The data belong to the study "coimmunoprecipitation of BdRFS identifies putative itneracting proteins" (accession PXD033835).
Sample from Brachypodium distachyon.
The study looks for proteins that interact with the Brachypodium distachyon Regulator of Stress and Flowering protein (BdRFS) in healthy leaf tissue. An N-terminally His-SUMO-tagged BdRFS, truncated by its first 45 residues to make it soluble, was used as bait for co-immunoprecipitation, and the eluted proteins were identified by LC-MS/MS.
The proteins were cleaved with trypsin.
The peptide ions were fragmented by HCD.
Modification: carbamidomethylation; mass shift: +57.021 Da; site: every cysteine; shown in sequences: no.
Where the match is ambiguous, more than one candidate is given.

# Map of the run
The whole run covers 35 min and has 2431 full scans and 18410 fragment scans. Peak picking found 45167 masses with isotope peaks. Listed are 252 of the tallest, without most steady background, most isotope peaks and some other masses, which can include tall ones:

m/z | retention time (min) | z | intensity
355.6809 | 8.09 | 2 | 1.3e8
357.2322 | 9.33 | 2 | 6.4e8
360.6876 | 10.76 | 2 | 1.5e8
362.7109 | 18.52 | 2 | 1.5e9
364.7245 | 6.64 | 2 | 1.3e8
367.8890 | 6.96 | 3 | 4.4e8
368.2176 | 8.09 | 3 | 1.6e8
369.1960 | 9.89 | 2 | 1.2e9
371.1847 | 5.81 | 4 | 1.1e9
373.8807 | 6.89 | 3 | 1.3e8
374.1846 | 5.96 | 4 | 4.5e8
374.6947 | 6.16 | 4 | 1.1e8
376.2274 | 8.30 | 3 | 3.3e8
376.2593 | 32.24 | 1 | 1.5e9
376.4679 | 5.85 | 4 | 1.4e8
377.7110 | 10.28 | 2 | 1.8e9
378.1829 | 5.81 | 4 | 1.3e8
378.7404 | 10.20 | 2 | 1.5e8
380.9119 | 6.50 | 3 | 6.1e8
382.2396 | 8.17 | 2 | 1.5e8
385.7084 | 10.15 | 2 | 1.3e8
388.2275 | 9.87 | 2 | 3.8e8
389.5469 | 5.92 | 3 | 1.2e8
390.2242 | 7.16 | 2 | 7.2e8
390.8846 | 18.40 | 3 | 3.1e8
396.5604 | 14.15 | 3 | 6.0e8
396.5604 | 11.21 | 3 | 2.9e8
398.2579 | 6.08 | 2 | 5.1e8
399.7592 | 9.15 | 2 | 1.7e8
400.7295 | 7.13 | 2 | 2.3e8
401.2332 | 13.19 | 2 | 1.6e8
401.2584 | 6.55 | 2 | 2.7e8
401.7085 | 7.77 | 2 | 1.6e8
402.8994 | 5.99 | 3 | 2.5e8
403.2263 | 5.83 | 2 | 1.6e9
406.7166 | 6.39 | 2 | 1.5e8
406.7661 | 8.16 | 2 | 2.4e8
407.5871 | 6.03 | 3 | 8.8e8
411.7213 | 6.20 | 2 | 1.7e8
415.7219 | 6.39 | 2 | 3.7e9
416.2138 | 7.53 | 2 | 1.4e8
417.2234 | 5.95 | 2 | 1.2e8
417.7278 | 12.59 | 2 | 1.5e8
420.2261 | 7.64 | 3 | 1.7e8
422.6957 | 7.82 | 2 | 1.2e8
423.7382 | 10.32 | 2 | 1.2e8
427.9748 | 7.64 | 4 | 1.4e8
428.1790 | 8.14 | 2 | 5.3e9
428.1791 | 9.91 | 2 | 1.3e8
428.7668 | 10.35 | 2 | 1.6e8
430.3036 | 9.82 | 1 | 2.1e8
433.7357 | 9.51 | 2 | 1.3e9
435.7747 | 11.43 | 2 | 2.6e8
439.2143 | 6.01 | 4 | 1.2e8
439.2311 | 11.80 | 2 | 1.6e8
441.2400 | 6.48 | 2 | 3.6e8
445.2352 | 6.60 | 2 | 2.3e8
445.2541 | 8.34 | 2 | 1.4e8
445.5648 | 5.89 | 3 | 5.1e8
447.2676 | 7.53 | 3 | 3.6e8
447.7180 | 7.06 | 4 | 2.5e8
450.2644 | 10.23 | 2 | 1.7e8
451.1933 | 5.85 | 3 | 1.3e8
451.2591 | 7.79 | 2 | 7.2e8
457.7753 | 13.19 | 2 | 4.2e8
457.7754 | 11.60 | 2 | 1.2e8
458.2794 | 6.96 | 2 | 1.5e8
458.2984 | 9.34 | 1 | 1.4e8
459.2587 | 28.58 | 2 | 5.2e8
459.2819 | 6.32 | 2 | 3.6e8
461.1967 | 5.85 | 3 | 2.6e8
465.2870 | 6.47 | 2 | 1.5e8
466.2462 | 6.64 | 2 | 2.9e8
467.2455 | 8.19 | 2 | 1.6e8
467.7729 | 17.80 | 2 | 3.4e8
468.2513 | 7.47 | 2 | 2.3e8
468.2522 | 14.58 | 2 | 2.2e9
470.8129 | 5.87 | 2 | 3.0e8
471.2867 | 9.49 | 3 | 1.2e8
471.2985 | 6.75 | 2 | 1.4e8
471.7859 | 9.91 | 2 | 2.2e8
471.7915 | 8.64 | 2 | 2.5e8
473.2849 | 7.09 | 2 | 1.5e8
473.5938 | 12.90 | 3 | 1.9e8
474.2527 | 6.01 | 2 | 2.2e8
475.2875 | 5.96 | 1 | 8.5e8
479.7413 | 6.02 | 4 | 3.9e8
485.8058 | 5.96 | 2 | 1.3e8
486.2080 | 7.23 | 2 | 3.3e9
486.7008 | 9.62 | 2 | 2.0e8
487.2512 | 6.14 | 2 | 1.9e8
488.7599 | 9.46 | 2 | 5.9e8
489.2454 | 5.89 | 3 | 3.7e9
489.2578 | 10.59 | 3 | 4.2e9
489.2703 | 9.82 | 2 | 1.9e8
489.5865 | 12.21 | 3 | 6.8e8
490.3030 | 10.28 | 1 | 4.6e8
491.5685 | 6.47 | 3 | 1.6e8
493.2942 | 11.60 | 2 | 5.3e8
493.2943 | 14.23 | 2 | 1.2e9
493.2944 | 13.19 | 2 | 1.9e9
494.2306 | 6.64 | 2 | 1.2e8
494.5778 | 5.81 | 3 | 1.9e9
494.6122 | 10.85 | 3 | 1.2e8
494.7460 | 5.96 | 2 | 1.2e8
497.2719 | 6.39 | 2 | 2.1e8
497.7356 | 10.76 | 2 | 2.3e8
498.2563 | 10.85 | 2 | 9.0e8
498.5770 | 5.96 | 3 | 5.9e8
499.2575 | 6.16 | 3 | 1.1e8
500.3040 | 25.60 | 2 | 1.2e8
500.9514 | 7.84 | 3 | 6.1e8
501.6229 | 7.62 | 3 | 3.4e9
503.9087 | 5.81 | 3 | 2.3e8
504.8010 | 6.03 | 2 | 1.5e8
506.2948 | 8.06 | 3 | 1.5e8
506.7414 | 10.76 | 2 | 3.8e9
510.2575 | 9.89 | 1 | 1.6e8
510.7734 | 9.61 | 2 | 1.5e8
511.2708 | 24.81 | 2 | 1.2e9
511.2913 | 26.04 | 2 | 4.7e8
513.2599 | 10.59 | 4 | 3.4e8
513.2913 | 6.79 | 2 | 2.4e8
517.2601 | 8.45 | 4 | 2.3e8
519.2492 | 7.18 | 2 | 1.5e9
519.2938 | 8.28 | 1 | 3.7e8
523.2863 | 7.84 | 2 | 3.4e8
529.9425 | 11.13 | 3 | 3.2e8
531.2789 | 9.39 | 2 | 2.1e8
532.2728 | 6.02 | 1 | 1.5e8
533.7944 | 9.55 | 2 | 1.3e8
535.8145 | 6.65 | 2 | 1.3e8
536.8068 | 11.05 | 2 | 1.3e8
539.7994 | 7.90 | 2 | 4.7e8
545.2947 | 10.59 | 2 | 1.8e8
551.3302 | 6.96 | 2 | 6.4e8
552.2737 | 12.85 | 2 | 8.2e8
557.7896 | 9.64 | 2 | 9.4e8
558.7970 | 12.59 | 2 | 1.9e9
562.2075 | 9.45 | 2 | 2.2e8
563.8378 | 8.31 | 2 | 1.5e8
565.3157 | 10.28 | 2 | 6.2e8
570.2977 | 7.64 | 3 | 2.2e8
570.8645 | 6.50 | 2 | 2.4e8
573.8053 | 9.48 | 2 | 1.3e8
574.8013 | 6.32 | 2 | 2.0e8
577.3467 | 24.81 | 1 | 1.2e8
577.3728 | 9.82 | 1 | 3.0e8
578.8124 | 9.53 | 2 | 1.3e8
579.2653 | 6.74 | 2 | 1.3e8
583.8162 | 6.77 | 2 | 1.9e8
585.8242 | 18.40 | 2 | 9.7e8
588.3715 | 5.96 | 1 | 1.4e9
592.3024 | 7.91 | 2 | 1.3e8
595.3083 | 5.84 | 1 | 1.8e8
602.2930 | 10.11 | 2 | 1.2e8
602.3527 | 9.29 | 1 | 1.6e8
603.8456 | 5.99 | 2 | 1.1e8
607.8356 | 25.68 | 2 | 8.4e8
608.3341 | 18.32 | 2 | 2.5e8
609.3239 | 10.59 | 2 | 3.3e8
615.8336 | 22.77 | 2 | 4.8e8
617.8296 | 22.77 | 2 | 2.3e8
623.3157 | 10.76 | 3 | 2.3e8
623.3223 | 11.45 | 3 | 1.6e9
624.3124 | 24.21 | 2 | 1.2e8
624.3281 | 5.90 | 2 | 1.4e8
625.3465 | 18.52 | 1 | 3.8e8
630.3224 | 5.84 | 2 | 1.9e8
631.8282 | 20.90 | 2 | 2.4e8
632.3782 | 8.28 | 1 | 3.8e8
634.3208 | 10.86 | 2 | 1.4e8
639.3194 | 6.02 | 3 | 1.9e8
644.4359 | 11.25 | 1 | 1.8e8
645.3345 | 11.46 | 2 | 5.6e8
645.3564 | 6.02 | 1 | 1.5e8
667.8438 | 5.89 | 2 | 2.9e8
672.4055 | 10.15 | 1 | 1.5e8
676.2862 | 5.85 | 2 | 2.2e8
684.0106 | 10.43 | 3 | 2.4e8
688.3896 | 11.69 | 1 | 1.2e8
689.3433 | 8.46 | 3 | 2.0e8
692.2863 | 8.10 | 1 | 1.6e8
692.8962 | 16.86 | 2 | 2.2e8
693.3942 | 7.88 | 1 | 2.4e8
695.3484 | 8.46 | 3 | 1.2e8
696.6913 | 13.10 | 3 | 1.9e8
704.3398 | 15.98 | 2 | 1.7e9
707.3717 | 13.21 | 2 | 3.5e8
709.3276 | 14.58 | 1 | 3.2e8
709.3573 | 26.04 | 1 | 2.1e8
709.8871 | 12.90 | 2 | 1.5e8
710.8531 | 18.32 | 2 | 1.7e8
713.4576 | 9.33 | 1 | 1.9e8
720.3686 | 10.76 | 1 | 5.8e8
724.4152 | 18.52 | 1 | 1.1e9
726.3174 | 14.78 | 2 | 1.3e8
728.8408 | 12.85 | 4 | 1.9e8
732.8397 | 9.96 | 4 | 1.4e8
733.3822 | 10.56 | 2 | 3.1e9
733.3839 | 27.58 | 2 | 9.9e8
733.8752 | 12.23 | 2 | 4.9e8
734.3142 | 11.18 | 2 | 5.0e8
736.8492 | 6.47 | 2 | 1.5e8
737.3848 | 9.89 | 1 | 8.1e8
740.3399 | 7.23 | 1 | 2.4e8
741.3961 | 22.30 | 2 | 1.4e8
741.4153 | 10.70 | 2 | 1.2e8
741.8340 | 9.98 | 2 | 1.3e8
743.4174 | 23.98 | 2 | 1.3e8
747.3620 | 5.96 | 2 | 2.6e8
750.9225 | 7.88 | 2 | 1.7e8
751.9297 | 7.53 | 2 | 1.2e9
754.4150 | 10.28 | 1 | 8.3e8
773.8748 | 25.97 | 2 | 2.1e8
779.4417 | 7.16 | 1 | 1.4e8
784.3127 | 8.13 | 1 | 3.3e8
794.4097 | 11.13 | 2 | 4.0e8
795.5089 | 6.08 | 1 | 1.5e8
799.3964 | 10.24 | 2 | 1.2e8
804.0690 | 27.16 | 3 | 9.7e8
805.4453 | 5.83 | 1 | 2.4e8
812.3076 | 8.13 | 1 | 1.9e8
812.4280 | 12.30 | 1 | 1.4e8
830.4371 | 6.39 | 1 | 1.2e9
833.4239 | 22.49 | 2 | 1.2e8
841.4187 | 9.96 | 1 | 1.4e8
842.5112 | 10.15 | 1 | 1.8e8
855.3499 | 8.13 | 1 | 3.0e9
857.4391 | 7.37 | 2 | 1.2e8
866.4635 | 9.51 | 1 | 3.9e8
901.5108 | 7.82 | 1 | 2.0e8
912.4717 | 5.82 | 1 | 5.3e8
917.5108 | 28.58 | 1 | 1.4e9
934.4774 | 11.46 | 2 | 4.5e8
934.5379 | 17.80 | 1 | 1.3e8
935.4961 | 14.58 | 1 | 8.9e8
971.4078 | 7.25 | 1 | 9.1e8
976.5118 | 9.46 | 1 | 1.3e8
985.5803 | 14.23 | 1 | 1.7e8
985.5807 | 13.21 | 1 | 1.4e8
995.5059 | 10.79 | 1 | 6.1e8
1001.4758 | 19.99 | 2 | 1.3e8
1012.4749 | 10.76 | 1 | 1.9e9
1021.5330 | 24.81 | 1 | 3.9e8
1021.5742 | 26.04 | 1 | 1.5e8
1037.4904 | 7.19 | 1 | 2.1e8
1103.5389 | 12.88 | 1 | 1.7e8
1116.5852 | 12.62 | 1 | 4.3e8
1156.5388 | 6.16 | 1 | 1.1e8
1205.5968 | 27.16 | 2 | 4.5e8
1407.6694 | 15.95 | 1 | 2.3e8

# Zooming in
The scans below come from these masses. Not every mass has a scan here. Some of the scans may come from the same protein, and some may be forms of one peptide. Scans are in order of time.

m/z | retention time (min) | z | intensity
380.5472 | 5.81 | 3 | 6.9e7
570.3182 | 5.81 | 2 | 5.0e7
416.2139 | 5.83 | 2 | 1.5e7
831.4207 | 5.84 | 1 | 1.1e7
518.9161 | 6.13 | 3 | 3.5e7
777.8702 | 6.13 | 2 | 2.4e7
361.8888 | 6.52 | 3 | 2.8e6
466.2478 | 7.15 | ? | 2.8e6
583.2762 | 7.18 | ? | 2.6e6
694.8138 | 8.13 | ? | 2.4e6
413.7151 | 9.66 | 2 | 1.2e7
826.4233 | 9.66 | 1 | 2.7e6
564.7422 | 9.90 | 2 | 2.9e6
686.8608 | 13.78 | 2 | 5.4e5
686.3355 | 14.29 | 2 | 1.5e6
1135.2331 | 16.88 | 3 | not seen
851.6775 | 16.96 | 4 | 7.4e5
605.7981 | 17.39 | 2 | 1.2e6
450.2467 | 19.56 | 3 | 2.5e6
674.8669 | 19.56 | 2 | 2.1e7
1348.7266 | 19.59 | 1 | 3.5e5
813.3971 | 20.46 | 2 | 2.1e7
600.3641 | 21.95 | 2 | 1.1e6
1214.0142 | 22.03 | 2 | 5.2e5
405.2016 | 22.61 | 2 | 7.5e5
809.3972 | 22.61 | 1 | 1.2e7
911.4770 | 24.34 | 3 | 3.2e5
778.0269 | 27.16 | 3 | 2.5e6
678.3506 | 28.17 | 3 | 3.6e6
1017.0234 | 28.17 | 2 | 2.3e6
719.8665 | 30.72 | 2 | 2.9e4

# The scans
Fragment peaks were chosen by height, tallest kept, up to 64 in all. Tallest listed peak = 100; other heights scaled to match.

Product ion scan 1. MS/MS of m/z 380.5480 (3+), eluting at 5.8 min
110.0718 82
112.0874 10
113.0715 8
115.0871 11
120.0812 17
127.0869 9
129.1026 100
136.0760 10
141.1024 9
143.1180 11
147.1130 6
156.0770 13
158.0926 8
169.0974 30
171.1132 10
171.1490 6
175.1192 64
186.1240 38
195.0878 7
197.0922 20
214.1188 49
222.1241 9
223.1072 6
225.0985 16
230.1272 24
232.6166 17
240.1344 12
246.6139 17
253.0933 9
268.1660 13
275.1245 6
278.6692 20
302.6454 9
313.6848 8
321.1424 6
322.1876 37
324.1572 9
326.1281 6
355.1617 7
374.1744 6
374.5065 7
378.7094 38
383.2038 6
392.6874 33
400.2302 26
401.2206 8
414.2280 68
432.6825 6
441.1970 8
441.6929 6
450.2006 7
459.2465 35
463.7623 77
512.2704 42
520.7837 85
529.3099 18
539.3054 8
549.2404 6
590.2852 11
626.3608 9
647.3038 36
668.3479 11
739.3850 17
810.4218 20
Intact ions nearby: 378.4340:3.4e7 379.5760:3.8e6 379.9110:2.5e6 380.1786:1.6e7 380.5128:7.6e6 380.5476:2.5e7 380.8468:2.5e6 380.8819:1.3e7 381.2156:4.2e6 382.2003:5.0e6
Fragment ions:
  520.78 y9++
  463.76 y8++
  414.23 y7++
  175.12 y1
  214.12 b2
  512.27 y9-NH3++
  186.12 a2
  378.71 y6++
  400.23 y3
  278.67 y4++
  810.42 y7-NH3
  197.09 b2-NH3
  739.39 y6-NH3
  143.12 VA-CO internal
  668.35 y5-NH3
  171.11 VA internal
  112.09 imm. R-NH3
  539.31 y4-NH3
  158.09 y1-NH3
  383.20 y3-NH3
Best match: VNVAAERPQR
Probability: 99%
Source protein: RRM domain-containing protein (LOC100821951, I1I9E3)

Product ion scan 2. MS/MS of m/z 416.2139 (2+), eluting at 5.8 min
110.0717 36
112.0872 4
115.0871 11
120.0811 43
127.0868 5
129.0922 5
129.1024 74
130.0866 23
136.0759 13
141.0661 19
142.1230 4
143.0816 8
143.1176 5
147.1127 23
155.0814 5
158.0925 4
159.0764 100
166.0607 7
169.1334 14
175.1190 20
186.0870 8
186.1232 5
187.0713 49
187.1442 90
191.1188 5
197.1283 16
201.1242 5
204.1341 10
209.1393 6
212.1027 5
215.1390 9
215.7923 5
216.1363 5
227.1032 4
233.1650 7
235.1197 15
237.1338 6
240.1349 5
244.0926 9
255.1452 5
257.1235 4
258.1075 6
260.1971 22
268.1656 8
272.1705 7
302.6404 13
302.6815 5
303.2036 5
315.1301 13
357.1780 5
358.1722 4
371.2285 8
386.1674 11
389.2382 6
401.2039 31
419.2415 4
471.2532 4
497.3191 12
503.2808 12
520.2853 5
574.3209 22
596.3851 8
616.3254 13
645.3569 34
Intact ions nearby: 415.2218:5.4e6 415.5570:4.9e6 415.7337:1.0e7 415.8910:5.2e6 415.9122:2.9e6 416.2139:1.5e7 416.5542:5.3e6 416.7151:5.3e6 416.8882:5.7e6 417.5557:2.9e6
Fragment ions:
  159.08 a2
  129.10 y1-H2O
  187.07 b2
  645.36 y6
  130.09 y1-NH3
  147.11 y1
  574.32 y5
  260.20 y2
  315.13 ANE internal
  503.28 y4
  386.17 AANE internal
  371.23 y3-H2O
  258.11 b3
  389.24 y3
  357.18 NEL internal
  257.12 AAN internal
Best match: DAAANELK
Probability: 95%
Source protein: Glyceraldehyde-3-phosphate dehydrogenase (LOC100846055, A0A0Q3GPX9)

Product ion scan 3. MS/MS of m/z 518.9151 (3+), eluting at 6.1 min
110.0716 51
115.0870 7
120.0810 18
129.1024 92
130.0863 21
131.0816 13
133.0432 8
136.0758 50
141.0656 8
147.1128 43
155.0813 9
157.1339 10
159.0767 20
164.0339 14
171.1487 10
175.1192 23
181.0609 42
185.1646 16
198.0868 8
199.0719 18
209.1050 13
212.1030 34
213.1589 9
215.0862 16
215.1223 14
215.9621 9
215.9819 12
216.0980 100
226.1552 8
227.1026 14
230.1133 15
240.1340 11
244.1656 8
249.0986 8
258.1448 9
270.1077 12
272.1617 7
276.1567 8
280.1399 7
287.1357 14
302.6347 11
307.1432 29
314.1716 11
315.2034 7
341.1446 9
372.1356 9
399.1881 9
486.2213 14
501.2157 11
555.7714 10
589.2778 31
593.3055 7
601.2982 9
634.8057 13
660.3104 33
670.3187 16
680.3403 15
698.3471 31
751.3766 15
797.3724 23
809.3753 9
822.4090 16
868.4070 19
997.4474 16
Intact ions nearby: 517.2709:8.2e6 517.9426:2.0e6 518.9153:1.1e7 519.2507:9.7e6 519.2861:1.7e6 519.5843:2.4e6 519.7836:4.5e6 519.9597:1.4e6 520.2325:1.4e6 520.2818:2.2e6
Fragment ions:
  216.10 b2
  129.10 y1-H2O
  110.07 imm. H
  147.11 y1
  212.10 PN internal
  660.31 y6
  589.28 y5
  307.14 y2
  797.37 y7
  130.09 y1-NH3
  159.08 AS internal
  868.41 y8
  199.07 b2-NH3
  670.32 y13++
  997.45 y9
  230.11 ASA internal
  287.14 b3
  209.11 AH internal
  131.08 AS-CO internal
  634.81 y12++
  270.11 b3-NH3
  501.22 y4-NH3
  314.17 ALE internal
  240.13 AAP internal
  555.77 y10++
  372.14 PNC internal
  399.19 y7++
  133.04 imm. C(cam)
  141.07 AS-H2O internal
  198.09 b2-H2O
  280.14 AHA internal
  272.16 SAL internal
Best match: SQASALEAHAAPNCK
Probability: 99%
Source protein: Malate dehydrogenase (LOC100841049, I1I4Q0)

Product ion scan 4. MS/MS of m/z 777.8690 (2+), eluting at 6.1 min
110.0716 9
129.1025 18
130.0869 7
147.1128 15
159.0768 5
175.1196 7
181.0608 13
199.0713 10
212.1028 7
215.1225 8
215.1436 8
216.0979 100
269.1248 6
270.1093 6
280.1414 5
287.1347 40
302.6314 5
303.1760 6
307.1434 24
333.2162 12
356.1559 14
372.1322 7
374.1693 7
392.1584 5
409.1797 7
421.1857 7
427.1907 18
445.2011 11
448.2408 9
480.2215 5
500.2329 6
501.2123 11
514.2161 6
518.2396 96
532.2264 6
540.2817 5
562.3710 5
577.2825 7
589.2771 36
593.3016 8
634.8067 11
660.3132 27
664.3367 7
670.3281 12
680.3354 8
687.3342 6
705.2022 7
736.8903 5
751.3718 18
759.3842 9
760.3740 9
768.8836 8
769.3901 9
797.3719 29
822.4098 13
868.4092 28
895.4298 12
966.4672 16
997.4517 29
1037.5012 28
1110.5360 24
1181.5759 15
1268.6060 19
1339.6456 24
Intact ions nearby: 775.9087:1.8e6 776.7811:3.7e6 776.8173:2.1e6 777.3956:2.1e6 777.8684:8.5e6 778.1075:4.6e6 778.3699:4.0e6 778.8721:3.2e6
The same neutral mass as scan 3, at another charge and at about the same time. Shared peaks include scan 3's y2, y5, y6, y7, y8, y9, y12++ and y13++.
Fragment ions:
  216.10 b2
  518.24 y4
  287.13 b3
  589.28 y5
  997.45 y9
  797.37 y7
  1037.50 b11
  868.41 y8
  660.31 y6
  1339.65 y13
  1110.54 y10
  307.14 y2
  1268.61 y12
  129.10 y1-H2O
  427.19 b5-H2O
  966.47 b10
  1181.58 y11
  147.11 y1
  356.16 b4-H2O
  670.33 y13++
  895.43 b9
  501.21 y4-NH3
  634.81 y12++
  445.20 b5
  199.07 b2-NH3
  110.07 imm. H
  212.10 PN internal
  372.13 PNC internal
  374.17 b4
  409.18 EAHA internal
  130.09 y1-NH3
  421.19 y3
  687.33 b7
  270.11 b3-NH3
  269.12 b3-H2O
  540.28 b6-H2O
  159.08 AS internal
  280.14 AHA internal
Best match: SQASALEAHAAPNCK
Probability: 99%
Source protein: Malate dehydrogenase (LOC100841049, I1I4Q0)

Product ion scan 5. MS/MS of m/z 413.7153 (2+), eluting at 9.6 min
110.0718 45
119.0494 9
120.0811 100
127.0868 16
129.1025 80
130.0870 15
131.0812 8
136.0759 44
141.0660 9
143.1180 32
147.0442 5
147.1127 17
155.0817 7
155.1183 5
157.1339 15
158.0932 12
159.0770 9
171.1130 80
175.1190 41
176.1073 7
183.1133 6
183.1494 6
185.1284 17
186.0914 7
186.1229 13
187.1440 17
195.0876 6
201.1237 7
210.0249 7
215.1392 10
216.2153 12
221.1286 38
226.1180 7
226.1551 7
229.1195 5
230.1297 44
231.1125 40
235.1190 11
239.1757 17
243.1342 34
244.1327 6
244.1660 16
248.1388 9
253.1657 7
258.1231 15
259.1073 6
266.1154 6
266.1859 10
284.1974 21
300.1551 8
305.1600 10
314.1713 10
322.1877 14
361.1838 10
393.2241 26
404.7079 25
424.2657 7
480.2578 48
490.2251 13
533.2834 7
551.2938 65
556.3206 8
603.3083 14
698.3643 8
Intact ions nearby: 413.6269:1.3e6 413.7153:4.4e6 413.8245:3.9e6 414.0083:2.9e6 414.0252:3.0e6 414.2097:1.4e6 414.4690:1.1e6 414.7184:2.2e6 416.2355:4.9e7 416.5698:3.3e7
Fragment ions:
  120.08 imm. F
  551.29 y5
  480.26 y4
  175.12 y1
  393.22 y3
  404.71 prec-H2O++
  258.12 b2-H2O
  322.19 y2
  158.09 y1-NH3
  305.16 y2-NH3
  248.14 a2
  698.36 y6
  533.28 y5-H2O
  259.11 b2-NH3
Best match: QFASAFR
Probability: 99%
Source protein: RRM domain-containing protein (LOC100821951, I1I9E3)

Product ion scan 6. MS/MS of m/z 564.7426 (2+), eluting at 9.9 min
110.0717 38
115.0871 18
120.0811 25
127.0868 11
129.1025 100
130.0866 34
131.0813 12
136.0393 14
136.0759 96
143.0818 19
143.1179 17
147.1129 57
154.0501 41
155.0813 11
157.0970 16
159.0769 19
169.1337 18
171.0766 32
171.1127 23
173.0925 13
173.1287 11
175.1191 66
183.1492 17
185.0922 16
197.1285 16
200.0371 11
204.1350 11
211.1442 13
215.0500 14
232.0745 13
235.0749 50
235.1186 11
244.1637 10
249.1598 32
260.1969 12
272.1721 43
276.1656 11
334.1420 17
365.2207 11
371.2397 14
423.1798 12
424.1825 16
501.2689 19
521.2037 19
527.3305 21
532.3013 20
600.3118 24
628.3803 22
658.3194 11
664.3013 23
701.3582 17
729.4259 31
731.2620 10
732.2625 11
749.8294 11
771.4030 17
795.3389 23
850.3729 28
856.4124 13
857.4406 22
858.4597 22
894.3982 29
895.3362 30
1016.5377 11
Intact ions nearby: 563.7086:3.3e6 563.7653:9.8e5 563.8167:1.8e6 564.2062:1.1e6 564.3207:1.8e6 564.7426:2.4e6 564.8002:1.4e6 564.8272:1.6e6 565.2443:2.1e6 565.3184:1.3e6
Fragment ions:
  129.10 y1-H2O
  147.11 y1
  235.07 b2
  130.09 y1-NH3
  171.08 b2-CH4SO
  894.40 y8
  664.30 y6
  795.34 y7
  334.14 b3
Best match: SM[Oxidation]VMGDDMVK
Probability: 70%
Source protein: Glyceraldehyde-3-phosphate dehydrogenase (LOC100846055, A0A0Q3GPX9), if the peptide is right

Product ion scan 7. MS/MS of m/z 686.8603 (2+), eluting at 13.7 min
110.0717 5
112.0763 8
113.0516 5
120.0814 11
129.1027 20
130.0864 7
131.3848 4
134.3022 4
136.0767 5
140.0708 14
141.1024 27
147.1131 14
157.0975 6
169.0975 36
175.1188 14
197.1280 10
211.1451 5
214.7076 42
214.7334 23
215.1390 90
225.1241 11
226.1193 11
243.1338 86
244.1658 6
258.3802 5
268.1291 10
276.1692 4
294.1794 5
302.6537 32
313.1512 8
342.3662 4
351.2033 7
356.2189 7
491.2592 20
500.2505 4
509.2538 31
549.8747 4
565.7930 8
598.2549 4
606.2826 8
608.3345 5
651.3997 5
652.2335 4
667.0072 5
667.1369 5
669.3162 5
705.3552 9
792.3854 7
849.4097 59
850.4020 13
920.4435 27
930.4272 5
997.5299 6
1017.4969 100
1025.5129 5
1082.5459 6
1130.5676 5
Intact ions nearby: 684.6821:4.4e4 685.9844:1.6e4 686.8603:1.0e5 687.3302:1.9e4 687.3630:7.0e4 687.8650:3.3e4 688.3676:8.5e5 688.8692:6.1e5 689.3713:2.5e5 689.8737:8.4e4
Fragment ions:
  1017.50 y10
  215.14 a2
  243.13 b2
  849.41 y8
  169.10 PA internal
  509.25 y10++
  920.44 y9
  141.10 PA-CO internal
  491.26 y4
  175.12 y1
  225.12 b2-H2O
  226.12 PAG internal
  705.36 y6
  565.79 y11++
  606.28 y5
  313.15 PAGS internal
  792.39 y7
  356.22 b3
  1130.57 y11
  211.15 LP internal
  500.25 y10-H2O++
  276.17 y2
Best match: EILPAGSVDNTTR
Probability: 99%
Source protein: Serpin domain-containing protein (LOC100830902, I1GQB5)

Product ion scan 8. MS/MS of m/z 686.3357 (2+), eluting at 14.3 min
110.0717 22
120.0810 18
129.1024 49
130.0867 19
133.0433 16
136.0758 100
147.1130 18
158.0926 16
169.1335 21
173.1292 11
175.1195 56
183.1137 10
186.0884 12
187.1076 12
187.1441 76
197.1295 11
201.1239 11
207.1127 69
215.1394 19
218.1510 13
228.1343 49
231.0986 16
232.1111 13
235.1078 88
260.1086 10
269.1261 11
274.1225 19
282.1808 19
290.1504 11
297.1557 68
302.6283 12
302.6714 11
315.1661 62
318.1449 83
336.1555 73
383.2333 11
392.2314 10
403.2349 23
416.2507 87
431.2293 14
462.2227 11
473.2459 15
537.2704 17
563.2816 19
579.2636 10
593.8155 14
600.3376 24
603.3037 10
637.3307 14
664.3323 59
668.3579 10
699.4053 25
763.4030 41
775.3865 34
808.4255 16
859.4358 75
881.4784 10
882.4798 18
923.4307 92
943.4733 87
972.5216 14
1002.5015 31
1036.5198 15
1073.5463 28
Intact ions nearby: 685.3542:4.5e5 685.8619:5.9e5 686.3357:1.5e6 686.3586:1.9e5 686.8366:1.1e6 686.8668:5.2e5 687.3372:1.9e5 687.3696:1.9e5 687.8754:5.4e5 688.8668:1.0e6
Fragment ions:
  136.08 imm. Y
  923.43 y8
  235.11 b2
  416.25 y4
  318.14 b3-H2O
  187.14 TI-CO internal
  859.44 y8-CH4SO
  336.16 b3
  207.11 a2
  664.33 y6
  129.10 y1-H2O
  763.40 y7
  699.41 y7-CH4SO
  600.34 y6-CH4SO
  274.12 IC internal
  130.09 y1-NH3
  563.28 y5
  215.14 TI internal
  147.11 y1
  133.04 imm. C(cam)
  1036.52 y9
  972.52 y9-CH4SO
  431.23 b4-H2O
  232.11 CV-CO internal
  218.15 y2
  462.22 y8++
  197.13 TI-H2O internal
  201.12 y2-NH3
  260.11 CV internal
Best match: YATICVTM[Oxidation]PTAK
Probability: 99%
Source protein: Photosystem II 5 kDa protein, chloroplastic (LOC100842975, A0A0Q3FK95)

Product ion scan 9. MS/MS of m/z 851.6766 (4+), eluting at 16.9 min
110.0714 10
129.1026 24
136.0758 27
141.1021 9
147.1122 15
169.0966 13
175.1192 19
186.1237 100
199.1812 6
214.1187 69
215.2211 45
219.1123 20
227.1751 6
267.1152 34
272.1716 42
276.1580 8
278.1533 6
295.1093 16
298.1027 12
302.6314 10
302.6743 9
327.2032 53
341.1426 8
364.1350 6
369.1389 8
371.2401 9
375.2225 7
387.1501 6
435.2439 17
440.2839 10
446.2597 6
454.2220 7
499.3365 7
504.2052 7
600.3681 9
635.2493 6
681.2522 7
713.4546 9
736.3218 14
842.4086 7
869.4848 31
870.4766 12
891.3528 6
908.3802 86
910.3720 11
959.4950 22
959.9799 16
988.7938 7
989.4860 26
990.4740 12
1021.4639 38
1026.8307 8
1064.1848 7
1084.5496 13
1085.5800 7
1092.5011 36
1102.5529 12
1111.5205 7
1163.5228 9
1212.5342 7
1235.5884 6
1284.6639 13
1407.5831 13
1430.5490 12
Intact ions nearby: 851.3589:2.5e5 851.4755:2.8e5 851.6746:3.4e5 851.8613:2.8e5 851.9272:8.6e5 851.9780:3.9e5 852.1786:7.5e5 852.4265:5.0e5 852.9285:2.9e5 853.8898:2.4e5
Fragment ions:
  186.12 y3++
  214.12 b2
  327.20 b3
  869.48 y8
  136.08 imm. Y
  959.50 y18++
  175.12 y1
  435.24 y8++
  440.28 b4
  110.07 imm. H
  371.24 y3
  1064.18 y29+++
  499.34 y4
  988.79 y27+++
  504.21 QYPD internal
  1235.59 y23++
Best match: NVIIWGNHSSSQYPDVNHATVNTPSGEKPVR
Probability: 90%
Source protein: Malate dehydrogenase (LOC100841049, I1I4Q0)

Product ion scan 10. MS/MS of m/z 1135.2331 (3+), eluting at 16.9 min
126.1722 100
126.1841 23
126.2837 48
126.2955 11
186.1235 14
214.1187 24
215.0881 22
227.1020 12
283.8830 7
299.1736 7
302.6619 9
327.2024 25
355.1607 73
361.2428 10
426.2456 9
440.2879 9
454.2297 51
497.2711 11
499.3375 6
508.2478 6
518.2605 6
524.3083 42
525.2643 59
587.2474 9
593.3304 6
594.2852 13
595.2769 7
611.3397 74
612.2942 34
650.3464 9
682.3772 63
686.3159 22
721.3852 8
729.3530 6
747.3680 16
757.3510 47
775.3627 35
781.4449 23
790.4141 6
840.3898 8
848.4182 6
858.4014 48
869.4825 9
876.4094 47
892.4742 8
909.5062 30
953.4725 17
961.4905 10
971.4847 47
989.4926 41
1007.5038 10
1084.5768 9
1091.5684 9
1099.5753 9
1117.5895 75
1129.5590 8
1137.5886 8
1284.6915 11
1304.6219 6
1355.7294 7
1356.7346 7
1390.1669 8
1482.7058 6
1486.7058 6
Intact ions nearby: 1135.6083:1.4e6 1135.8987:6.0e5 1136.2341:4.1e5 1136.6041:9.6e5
The same neutral mass as scan 9, at another charge and at about the same time. Shared peaks include scan 9's b2, b3, b4, y3++, y4 and y8.
Fragment ions:
  327.20 b3
  214.12 b2
  186.12 y3++
  1284.69 y12
  440.29 b4
  1084.58 y10
  426.25 y8-H2O++
  869.48 y8
  1129.56 prec-NH3+++
  1356.73 y13 isotope
  1355.73 y13
  1486.71 b13
  1482.71 y27++
  499.34 y4
Best match: NVIIWGNHSSSQYPDVNHATVNTPSGEKPVR
Probability: 90%
Source protein: Malate dehydrogenase (LOC100841049, I1I4Q0)

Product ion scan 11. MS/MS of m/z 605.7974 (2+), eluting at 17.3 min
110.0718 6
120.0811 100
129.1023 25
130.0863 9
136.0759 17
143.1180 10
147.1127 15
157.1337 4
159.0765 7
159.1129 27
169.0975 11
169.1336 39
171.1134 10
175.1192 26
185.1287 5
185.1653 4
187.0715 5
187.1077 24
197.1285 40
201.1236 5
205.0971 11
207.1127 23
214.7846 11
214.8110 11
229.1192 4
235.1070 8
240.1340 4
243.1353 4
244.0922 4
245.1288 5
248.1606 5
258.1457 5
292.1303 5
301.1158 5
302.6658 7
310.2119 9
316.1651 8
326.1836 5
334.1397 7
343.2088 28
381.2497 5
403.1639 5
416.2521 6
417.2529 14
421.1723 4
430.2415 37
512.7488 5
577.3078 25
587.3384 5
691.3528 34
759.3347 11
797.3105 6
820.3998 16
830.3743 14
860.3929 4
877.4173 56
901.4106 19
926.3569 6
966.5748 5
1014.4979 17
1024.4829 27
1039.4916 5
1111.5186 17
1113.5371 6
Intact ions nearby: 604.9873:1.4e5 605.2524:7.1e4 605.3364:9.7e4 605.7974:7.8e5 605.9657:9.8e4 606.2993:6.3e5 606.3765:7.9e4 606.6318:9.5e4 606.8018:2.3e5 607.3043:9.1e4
Fragment ions:
  120.08 imm. F
  877.42 y8
  430.24 y4
  691.35 y6
  343.21 y3
  1024.48 y9
  159.11 a2
  175.12 y1
  577.31 y5
  187.11 b2
  207.11 SF-CO internal
  1111.52 y10
  820.40 y7
  169.10 b2-H2O
  205.10 FG internal
  316.17 b3-H2O
  235.11 SF internal
  334.14 FGE internal
  159.08 GE-CO internal
  187.07 GE internal
  326.18 y3-NH3
  292.13 SFG internal
  301.12 GEN internal
  512.75 y9++
  860.39 y8-NH3
  244.09 EN internal
  421.17 SFGE internal
Best match: VSFGENFSPAR
Probability: 99%
Source protein: Stress-response A/B barrel domain-containing protein (LOC100831009, I1GSF9)

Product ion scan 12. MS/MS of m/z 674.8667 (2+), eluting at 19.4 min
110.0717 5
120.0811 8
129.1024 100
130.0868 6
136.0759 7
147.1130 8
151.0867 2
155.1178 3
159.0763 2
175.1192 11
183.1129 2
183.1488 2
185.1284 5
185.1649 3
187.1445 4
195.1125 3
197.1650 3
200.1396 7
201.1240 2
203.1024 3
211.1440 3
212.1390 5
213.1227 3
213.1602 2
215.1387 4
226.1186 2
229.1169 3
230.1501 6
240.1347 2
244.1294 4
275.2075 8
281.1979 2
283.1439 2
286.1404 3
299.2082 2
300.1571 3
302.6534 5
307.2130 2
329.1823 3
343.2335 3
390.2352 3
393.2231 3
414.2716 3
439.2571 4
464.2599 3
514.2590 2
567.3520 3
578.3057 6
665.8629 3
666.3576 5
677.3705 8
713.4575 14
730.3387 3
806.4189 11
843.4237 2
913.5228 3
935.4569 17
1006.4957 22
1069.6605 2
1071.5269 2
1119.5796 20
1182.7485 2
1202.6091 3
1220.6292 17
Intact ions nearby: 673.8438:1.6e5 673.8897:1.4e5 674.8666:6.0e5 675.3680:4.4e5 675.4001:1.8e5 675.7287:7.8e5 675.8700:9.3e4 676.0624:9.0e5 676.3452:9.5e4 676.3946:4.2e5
Fragment ions:
  1006.50 y9
  1119.58 y10
  935.46 y8
  1220.63 y11
  806.42 y7
  175.12 y1
  677.37 y6
  120.08 imm. F
  578.31 y5
  230.15 b2
  212.14 b2-H2O
  666.36 prec-NH3++
  464.26 y4
  343.23 b3
  414.27 b4
  665.86 prec-H2O++
  213.12 b2-NH3
  1202.61 y11-H2O
  393.22 y3
Best match: KTLAEEVNAAFR
Probability: 99%
Source protein: Glyceraldehyde-3-phosphate dehydrogenase (LOC100846055, A0A0Q3GPX9)

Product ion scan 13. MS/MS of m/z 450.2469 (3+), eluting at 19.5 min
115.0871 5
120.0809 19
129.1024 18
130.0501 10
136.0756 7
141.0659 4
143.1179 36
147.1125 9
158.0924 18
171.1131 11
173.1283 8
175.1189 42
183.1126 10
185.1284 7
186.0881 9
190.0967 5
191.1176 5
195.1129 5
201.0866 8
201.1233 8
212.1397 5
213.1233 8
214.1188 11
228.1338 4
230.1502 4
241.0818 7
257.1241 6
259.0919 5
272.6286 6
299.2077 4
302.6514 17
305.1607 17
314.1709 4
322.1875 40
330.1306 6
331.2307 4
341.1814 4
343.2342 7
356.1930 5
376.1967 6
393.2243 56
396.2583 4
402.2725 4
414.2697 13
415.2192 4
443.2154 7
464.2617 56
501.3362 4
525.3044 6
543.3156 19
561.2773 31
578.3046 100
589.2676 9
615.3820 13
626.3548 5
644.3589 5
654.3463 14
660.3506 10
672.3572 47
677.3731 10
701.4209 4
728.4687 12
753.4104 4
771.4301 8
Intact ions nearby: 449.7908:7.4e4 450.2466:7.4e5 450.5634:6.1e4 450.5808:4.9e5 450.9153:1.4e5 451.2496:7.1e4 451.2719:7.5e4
Same neutral mass as scan 12, in a different charge state and at about the same time. The peaks in common include scan 12's b2, b3, b4, y1, y3, y4, y5 and y6.
Fragment ions:
  578.30 y5
  393.22 y3
  464.26 y4
  672.36 b6
  175.12 y1
  322.19 y2
  561.28 y5-NH3
  120.08 imm. F
  543.32 b5
  158.09 y1-NH3
  305.16 y2-NH3
  654.35 b6-H2O
  414.27 b4
  214.12 VN internal
  660.35 y6-NH3
  677.37 y6
  186.09 NA internal
  771.43 b7
  201.09 AE internal
  213.12 b2-NH3
  343.23 b3
  185.13 LA internal
  443.22 LAEE internal
  241.08 EE-H2O internal
  376.20 y3-NH3
  525.30 b5-H2O
  330.13 AEE internal
  257.12 NAA internal
  212.14 b2-H2O
  644.36 a6
  356.19 VNAA internal
  259.09 EE internal
  314.17 LAE internal
  396.26 b4-H2O
  415.22 TLAE internal
  230.15 b2
  753.41 b7-H2O
Best match: KTLAEEVNAAFR
Probability: 99%
Source protein: Glyceraldehyde-3-phosphate dehydrogenase (LOC100846055, A0A0Q3GPX9)
Further peaks fit a co-eluting peptide: GILNVAAIK [z=2] - y1 147.11, b2 171.11, y4 402.27, y5 501.34, y6 615.38, y7 728.47

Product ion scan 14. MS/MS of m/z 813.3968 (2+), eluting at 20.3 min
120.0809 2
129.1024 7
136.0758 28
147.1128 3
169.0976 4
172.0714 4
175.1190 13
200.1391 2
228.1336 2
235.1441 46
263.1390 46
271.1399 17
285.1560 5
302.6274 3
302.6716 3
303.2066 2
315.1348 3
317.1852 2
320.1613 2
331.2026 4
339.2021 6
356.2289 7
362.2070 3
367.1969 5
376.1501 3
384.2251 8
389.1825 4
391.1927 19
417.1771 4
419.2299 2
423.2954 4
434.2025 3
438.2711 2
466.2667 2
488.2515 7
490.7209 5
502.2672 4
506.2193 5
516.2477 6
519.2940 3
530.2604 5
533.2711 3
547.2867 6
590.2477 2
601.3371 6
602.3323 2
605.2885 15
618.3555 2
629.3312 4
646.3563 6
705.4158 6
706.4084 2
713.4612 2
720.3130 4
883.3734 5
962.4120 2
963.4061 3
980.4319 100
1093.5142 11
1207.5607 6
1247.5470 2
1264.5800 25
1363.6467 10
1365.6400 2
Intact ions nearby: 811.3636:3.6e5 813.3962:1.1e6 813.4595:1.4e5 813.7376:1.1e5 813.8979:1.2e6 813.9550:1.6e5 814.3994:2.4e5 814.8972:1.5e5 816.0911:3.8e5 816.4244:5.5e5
Fragment ions:
  980.43 y8
  263.14 b2
  235.14 a2
  136.08 imm. Y
  1264.58 y11
  391.19 y3
  271.14 VGN internal
  605.29 y5
  175.12 y1
  1093.51 y9
  1363.65 y12
  384.23 VGNL internal
  488.25 NLPY internal
  516.25 b5-NH3
  646.36 b6
  1207.56 y10
  285.16 GNL internal
  506.22 y4
  490.72 y8++
  883.37 y7
  720.31 y6
  172.07 GN internal
  629.33 b6-NH3
  533.27 b5
  376.15 PYD internal
  362.21 b3
  434.20 YVGN internal
  963.41 y8-NH3
  200.14 NL-CO internal
  419.23 b4
  1247.55 y11-NH3
  590.25 PYDVD internal
  320.16 YVG internal
  962.41 y8-H2O
  228.13 NL internal
Best match: VYVGNLPYDVDSER
Probability: 99%
Source protein: RRM domain-containing protein (LOC100821951, I1I9E3)

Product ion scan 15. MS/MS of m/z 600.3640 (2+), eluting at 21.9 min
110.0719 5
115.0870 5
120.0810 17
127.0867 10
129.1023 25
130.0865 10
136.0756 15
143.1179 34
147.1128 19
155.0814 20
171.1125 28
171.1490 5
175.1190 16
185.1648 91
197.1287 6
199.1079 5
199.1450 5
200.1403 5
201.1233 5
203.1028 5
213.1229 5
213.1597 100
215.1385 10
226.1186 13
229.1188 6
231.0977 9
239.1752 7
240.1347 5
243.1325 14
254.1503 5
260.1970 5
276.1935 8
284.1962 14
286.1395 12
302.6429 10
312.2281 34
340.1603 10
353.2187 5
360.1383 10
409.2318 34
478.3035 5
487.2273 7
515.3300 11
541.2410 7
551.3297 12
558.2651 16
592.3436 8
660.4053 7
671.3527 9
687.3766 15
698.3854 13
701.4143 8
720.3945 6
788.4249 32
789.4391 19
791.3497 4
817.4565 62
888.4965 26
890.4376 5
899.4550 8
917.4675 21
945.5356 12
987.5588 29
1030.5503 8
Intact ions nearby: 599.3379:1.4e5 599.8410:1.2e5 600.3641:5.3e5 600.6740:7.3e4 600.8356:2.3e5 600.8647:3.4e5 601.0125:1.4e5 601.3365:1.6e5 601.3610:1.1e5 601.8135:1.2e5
Fragment ions:
  213.16 b2
  185.16 a2
  817.46 y7
  409.23 y7++
  312.23 b3
  143.12 VA-CO internal
  987.56 y9
  171.11 VA internal
  888.50 y8
  129.10 y1-H2O
  147.11 y1
  120.08 imm. F
  558.27 PQNFA internal
  226.12 PQ internal
  130.09 y1-NH3
  340.16 PQN internal
  671.35 PQNFAI internal
  592.34 y5
  487.23 PQNF internal
  171.15 VV-CO internal
  478.30 y4
  199.15 VV internal
  260.20 y2
Best match: LVVAPQNFAIK
Probability: 99%
Source protein: Proteasome subunit beta (LOC100827540, I1GPC9)

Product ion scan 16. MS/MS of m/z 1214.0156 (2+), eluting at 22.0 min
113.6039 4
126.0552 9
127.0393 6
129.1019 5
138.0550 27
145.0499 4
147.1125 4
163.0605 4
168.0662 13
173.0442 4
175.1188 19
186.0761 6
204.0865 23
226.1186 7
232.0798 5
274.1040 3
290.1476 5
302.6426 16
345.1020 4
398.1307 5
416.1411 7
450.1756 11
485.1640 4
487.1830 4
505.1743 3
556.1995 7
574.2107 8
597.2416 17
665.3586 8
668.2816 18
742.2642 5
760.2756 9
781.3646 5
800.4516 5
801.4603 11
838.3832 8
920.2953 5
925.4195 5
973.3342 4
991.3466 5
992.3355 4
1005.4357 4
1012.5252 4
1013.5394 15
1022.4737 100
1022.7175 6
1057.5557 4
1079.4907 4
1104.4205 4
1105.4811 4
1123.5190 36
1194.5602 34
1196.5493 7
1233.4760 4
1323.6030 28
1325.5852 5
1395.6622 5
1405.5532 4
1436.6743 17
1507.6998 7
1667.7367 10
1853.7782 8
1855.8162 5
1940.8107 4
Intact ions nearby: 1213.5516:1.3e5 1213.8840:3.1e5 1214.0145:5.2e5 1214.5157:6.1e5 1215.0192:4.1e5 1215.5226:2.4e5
Fragment ions:
  1022.47 y9
  1123.52 y10
  1194.56 y11
  1323.60 y12
  175.12 y1
  668.28 y5
  1436.67 y13
  597.24 y4
  450.18 y3
  1667.74 y15
  760.28 b9
  838.38 y7
  574.21 b7
  556.20 b7-H2O
  416.14 b5
  1507.70 y14
  781.36 y6
  925.42 y8
  398.13 b5-H2O
  920.30 b10
  290.15 y2
  742.26 b9-H2O
  991.35 b11
  1940.81 y18
  487.18 b6
  1104.42 b12
  1005.44 y9-NH3
  1233.48 b13
  1405.55 b15
  973.33 b11-H2O
  345.10 DGGD internal
  274.10 DAS internal
Best match: ADGGDASGECALEATPSGLAFCDR
Probability: 99%
Source protein: peptidylprolyl isomerase (LOC100833134, I1GVV4)

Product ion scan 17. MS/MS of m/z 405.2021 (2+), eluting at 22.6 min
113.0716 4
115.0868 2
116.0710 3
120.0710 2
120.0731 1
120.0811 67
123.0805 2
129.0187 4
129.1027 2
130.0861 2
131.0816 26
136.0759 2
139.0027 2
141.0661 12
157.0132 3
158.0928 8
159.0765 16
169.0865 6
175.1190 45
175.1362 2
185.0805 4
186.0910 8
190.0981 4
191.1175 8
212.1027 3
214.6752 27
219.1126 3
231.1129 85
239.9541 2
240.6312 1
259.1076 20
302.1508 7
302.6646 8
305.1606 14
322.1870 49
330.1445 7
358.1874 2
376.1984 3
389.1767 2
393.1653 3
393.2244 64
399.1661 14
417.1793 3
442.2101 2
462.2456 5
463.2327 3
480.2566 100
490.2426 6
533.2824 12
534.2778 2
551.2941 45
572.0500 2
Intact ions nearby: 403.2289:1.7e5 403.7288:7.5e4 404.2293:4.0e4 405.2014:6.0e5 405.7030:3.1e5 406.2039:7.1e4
Compared with scan 5, this peptide measures about 17.03 Da lighter. The peaks in common include that scan's y1, y2, y3, y4 and y5.
Fragment ions:
  480.26 y4
  231.11 a2
  120.08 imm. F
  393.22 y3
  322.19 y2
  175.12 y1
  551.29 y5
  131.08 AS-CO internal
  259.11 b2
  159.08 AS internal
  305.16 y2-NH3
  399.17 b4-H2O
  141.07 AS-H2O internal
  533.28 y5-H2O
  158.09 y1-NH3
  191.12 FA-CO internal
  302.15 a3
  330.14 b3
  462.25 y4-H2O
  376.20 y3-NH3
  417.18 b4
  219.11 FA internal
  463.23 y4-NH3
  240.63 y4++
Best match: [Gln->pyro-Glu]-QFASAFR
Probability: 98%
Source protein: RRM domain-containing protein (LOC100821951, I1I9E3)

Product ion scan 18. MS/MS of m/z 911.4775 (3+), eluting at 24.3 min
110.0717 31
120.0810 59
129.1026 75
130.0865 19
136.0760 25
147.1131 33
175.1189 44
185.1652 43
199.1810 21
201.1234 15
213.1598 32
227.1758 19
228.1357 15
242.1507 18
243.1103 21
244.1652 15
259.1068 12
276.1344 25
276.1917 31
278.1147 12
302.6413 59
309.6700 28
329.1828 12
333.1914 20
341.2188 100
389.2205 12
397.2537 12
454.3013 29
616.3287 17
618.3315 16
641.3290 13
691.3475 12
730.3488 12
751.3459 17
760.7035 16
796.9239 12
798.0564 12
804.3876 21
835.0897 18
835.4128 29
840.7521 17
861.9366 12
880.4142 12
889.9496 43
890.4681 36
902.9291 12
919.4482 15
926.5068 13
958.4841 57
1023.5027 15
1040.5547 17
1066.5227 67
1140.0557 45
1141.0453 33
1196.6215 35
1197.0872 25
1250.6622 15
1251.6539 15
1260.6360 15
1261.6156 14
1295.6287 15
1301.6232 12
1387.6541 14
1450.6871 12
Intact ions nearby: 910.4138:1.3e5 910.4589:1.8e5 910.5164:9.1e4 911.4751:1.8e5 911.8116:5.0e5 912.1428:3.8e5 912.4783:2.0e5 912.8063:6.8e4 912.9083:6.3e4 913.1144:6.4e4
Fragment ions:
  341.22 b3
  1066.52 y19++
  120.08 imm. F
  958.48 y17++
  1140.06 y20++
  175.12 y1
  185.17 a2
  889.95 y16++
  213.16 b2
  110.07 imm. H
  454.30 b4
  309.67 y5++
  136.08 imm. Y
  333.19 y3
  242.15 QL internal
  840.75 y22+++
  618.33 y5
  201.12 TV internal
  228.14 VQ internal
  1260.64 y22++
  796.92 y14++
  389.22 QLF internal
Best match: LVQLFSEHGEVLNATVVYDRETGR
Probability: 90%
Source protein: RRM domain-containing protein (LOC100821951, I1I9E3)

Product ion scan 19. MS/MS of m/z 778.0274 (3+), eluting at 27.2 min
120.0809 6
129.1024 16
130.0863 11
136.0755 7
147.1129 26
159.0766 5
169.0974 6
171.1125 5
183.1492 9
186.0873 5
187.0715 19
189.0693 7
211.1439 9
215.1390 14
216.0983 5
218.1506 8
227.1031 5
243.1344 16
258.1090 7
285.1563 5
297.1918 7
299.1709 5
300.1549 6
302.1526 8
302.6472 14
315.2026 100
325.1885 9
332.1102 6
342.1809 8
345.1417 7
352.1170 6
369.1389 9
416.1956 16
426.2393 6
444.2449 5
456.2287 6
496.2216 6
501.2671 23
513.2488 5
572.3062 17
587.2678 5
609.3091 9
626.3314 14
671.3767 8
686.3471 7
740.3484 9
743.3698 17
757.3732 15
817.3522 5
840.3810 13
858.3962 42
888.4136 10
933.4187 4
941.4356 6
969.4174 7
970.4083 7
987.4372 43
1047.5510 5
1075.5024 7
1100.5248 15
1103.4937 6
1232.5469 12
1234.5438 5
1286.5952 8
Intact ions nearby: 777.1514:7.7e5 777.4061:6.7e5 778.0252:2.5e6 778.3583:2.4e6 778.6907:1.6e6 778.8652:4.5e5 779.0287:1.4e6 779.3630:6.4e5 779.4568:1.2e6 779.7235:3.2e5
Fragment ions: no assignments
Best match: unidentified

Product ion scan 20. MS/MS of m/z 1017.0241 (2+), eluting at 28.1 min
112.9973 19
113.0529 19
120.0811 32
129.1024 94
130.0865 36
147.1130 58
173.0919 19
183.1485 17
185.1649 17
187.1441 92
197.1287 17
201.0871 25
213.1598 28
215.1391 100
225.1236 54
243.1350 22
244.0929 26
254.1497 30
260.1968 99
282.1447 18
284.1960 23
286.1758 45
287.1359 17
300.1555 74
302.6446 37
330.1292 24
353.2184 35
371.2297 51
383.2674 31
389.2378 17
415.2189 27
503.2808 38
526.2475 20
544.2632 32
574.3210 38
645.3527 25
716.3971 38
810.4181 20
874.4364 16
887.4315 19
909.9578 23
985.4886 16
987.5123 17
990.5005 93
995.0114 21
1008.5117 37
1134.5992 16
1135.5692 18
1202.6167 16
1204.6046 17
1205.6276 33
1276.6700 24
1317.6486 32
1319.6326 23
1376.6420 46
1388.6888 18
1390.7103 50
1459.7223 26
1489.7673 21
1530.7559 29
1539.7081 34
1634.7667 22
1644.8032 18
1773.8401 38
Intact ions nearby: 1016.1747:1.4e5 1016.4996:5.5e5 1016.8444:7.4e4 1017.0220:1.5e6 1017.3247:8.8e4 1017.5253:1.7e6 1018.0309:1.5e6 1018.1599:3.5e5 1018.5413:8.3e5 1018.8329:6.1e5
Against scan 2, this peptide measures about 1201.62 Da heavier. The peaks in common include scan 2's y1, y2, y3, y4, y5 and y6. Shifted by that mass: that scan's b2 to 1388.69 (b13 here), b3 to 1459.72 (b14 here).
Fragment ions:
  215.14 b2
  260.20 y2
  129.10 y1-H2O
  187.14 a2
  147.11 y1
  225.12 EL-H2O internal
  371.23 y3-H2O
  1390.71 y13
  286.18 b3
  1773.84 b17
  716.40 y7
  503.28 y4
  574.32 y5
  1008.51 prec-NH3++
  130.09 y1-NH3
  1205.63 y11
  544.26 b5
  1317.65 b12
  120.08 imm. F
  1530.76 b15
  415.22 b4
  1459.72 b14
  244.09 NE internal
  645.35 y6
  201.09 AE internal
  1276.67 y12
  330.13 AEE internal
  909.96 y17++
  243.14 EL internal
  1489.77 y14
  526.25 b5-H2O
  887.43 b17++
  173.09 AE-CO internal
  1388.69 b13
  1644.80 b16
  197.13 b2-H2O
  389.24 y3
  987.51 y9
  1202.62 b11
  874.44 y16++
  1134.60 y10
Best match: TLAEEVNAAFRDAAANELK
Probability: 99%
Source protein: Glyceraldehyde-3-phosphate dehydrogenase (LOC100846055, A0A0Q3GPX9)

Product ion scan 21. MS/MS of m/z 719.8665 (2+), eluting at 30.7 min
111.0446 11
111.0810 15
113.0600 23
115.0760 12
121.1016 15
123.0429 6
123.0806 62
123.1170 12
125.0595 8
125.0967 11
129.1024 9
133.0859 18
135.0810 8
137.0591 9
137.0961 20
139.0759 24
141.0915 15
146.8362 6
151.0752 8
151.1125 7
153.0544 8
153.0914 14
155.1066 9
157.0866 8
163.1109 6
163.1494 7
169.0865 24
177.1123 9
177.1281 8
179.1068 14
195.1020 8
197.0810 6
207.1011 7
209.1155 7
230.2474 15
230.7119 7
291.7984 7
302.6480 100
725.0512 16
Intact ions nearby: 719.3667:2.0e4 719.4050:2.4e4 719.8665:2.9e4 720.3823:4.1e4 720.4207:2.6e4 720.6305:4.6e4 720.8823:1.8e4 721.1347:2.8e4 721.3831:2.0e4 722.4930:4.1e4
Fragment ions: no assignments
Best match: none found

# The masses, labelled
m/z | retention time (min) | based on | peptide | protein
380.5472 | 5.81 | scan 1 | VNVAAERPQR | RRM domain-containing protein (I1I9E3)
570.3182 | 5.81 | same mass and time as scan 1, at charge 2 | VNVAAERPQR | RRM domain-containing protein (I1I9E3)
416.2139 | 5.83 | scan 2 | DAAANELK | Glyceraldehyde-3-phosphate dehydrogenase (A0A0Q3GPX9)
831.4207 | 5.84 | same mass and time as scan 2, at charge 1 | DAAANELK | Glyceraldehyde-3-phosphate dehydrogenase (A0A0Q3GPX9)
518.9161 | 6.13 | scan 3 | SQASALEAHAAPNCK | Malate dehydrogenase (I1I4Q0)
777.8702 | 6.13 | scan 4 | SQASALEAHAAPNCK | Malate dehydrogenase (I1I4Q0)
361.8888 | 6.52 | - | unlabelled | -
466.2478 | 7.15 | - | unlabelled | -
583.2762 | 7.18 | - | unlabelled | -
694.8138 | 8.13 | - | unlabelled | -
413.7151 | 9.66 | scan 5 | QFASAFR | RRM domain-containing protein (I1I9E3)
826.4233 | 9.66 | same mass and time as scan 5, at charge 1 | QFASAFR | RRM domain-containing protein (I1I9E3)
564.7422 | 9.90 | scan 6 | SM[Oxidation]VMGDDMVK (uncertain) | Glyceraldehyde-3-phosphate dehydrogenase (A0A0Q3GPX9), if the peptide is right
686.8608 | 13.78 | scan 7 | EILPAGSVDNTTR | Serpin domain-containing protein (I1GQB5)
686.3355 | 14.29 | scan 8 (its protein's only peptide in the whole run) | YATICVTM[Oxidation]PTAK | Photosystem II 5 kDa protein, chloroplastic (A0A0Q3FK95) (rests on one peptide)
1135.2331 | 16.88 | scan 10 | NVIIWGNHSSSQYPDVNHATVNTPSGEKPVR | Malate dehydrogenase (I1I4Q0)
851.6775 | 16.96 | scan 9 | NVIIWGNHSSSQYPDVNHATVNTPSGEKPVR | Malate dehydrogenase (I1I4Q0)
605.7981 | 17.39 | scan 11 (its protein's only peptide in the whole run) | VSFGENFSPAR | Stress-response A/B barrel domain-containing protein (I1GSF9) (rests on one peptide)
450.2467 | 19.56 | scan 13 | KTLAEEVNAAFR | Glyceraldehyde-3-phosphate dehydrogenase (A0A0Q3GPX9)
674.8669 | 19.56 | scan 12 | KTLAEEVNAAFR | Glyceraldehyde-3-phosphate dehydrogenase (A0A0Q3GPX9)
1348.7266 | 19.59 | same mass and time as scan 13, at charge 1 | KTLAEEVNAAFR | Glyceraldehyde-3-phosphate dehydrogenase (A0A0Q3GPX9)
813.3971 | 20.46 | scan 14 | VYVGNLPYDVDSER | RRM domain-containing protein (I1I9E3)
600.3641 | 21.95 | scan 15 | LVVAPQNFAIK | Proteasome subunit beta (I1GPC9)
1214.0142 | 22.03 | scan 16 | ADGGDASGECALEATPSGLAFCDR | peptidylprolyl isomerase (I1GVV4)
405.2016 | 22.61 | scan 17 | [Gln->pyro-Glu]-QFASAFR | RRM domain-containing protein (I1I9E3)
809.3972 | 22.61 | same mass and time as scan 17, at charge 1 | [Gln->pyro-Glu]-QFASAFR | RRM domain-containing protein (I1I9E3)
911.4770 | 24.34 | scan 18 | LVQLFSEHGEVLNATVVYDRETGR | RRM domain-containing protein (I1I9E3)
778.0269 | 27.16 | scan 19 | unlabelled | -
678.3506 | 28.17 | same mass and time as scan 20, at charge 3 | TLAEEVNAAFRDAAANELK | Glyceraldehyde-3-phosphate dehydrogenase (A0A0Q3GPX9)
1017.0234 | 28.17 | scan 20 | TLAEEVNAAFRDAAANELK | Glyceraldehyde-3-phosphate dehydrogenase (A0A0Q3GPX9)
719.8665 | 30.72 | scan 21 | unlabelled | -

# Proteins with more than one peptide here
- Scans 1, 5, 14, 17 and 18: 4 peptides of RRM domain-containing protein (LOC100821951, I1I9E3). These scans cover residues 110-123, 197-203, 218-241 and 275-284 of its 286 residues.
- Scans 2, 12, 13 and 20: 3 peptides of Glyceraldehyde-3-phosphate dehydrogenase (LOC100846055, A0A0Q3GPX9). These scans cover residues 327-346 of its 411 residues. Scan 6 may belong here too.
- Scans 3, 4, 9 and 10: 2 peptides of Malate dehydrogenase (LOC100841049, I1I4Q0). These scans cover residues 112-126 and 181-211 of its 332 residues.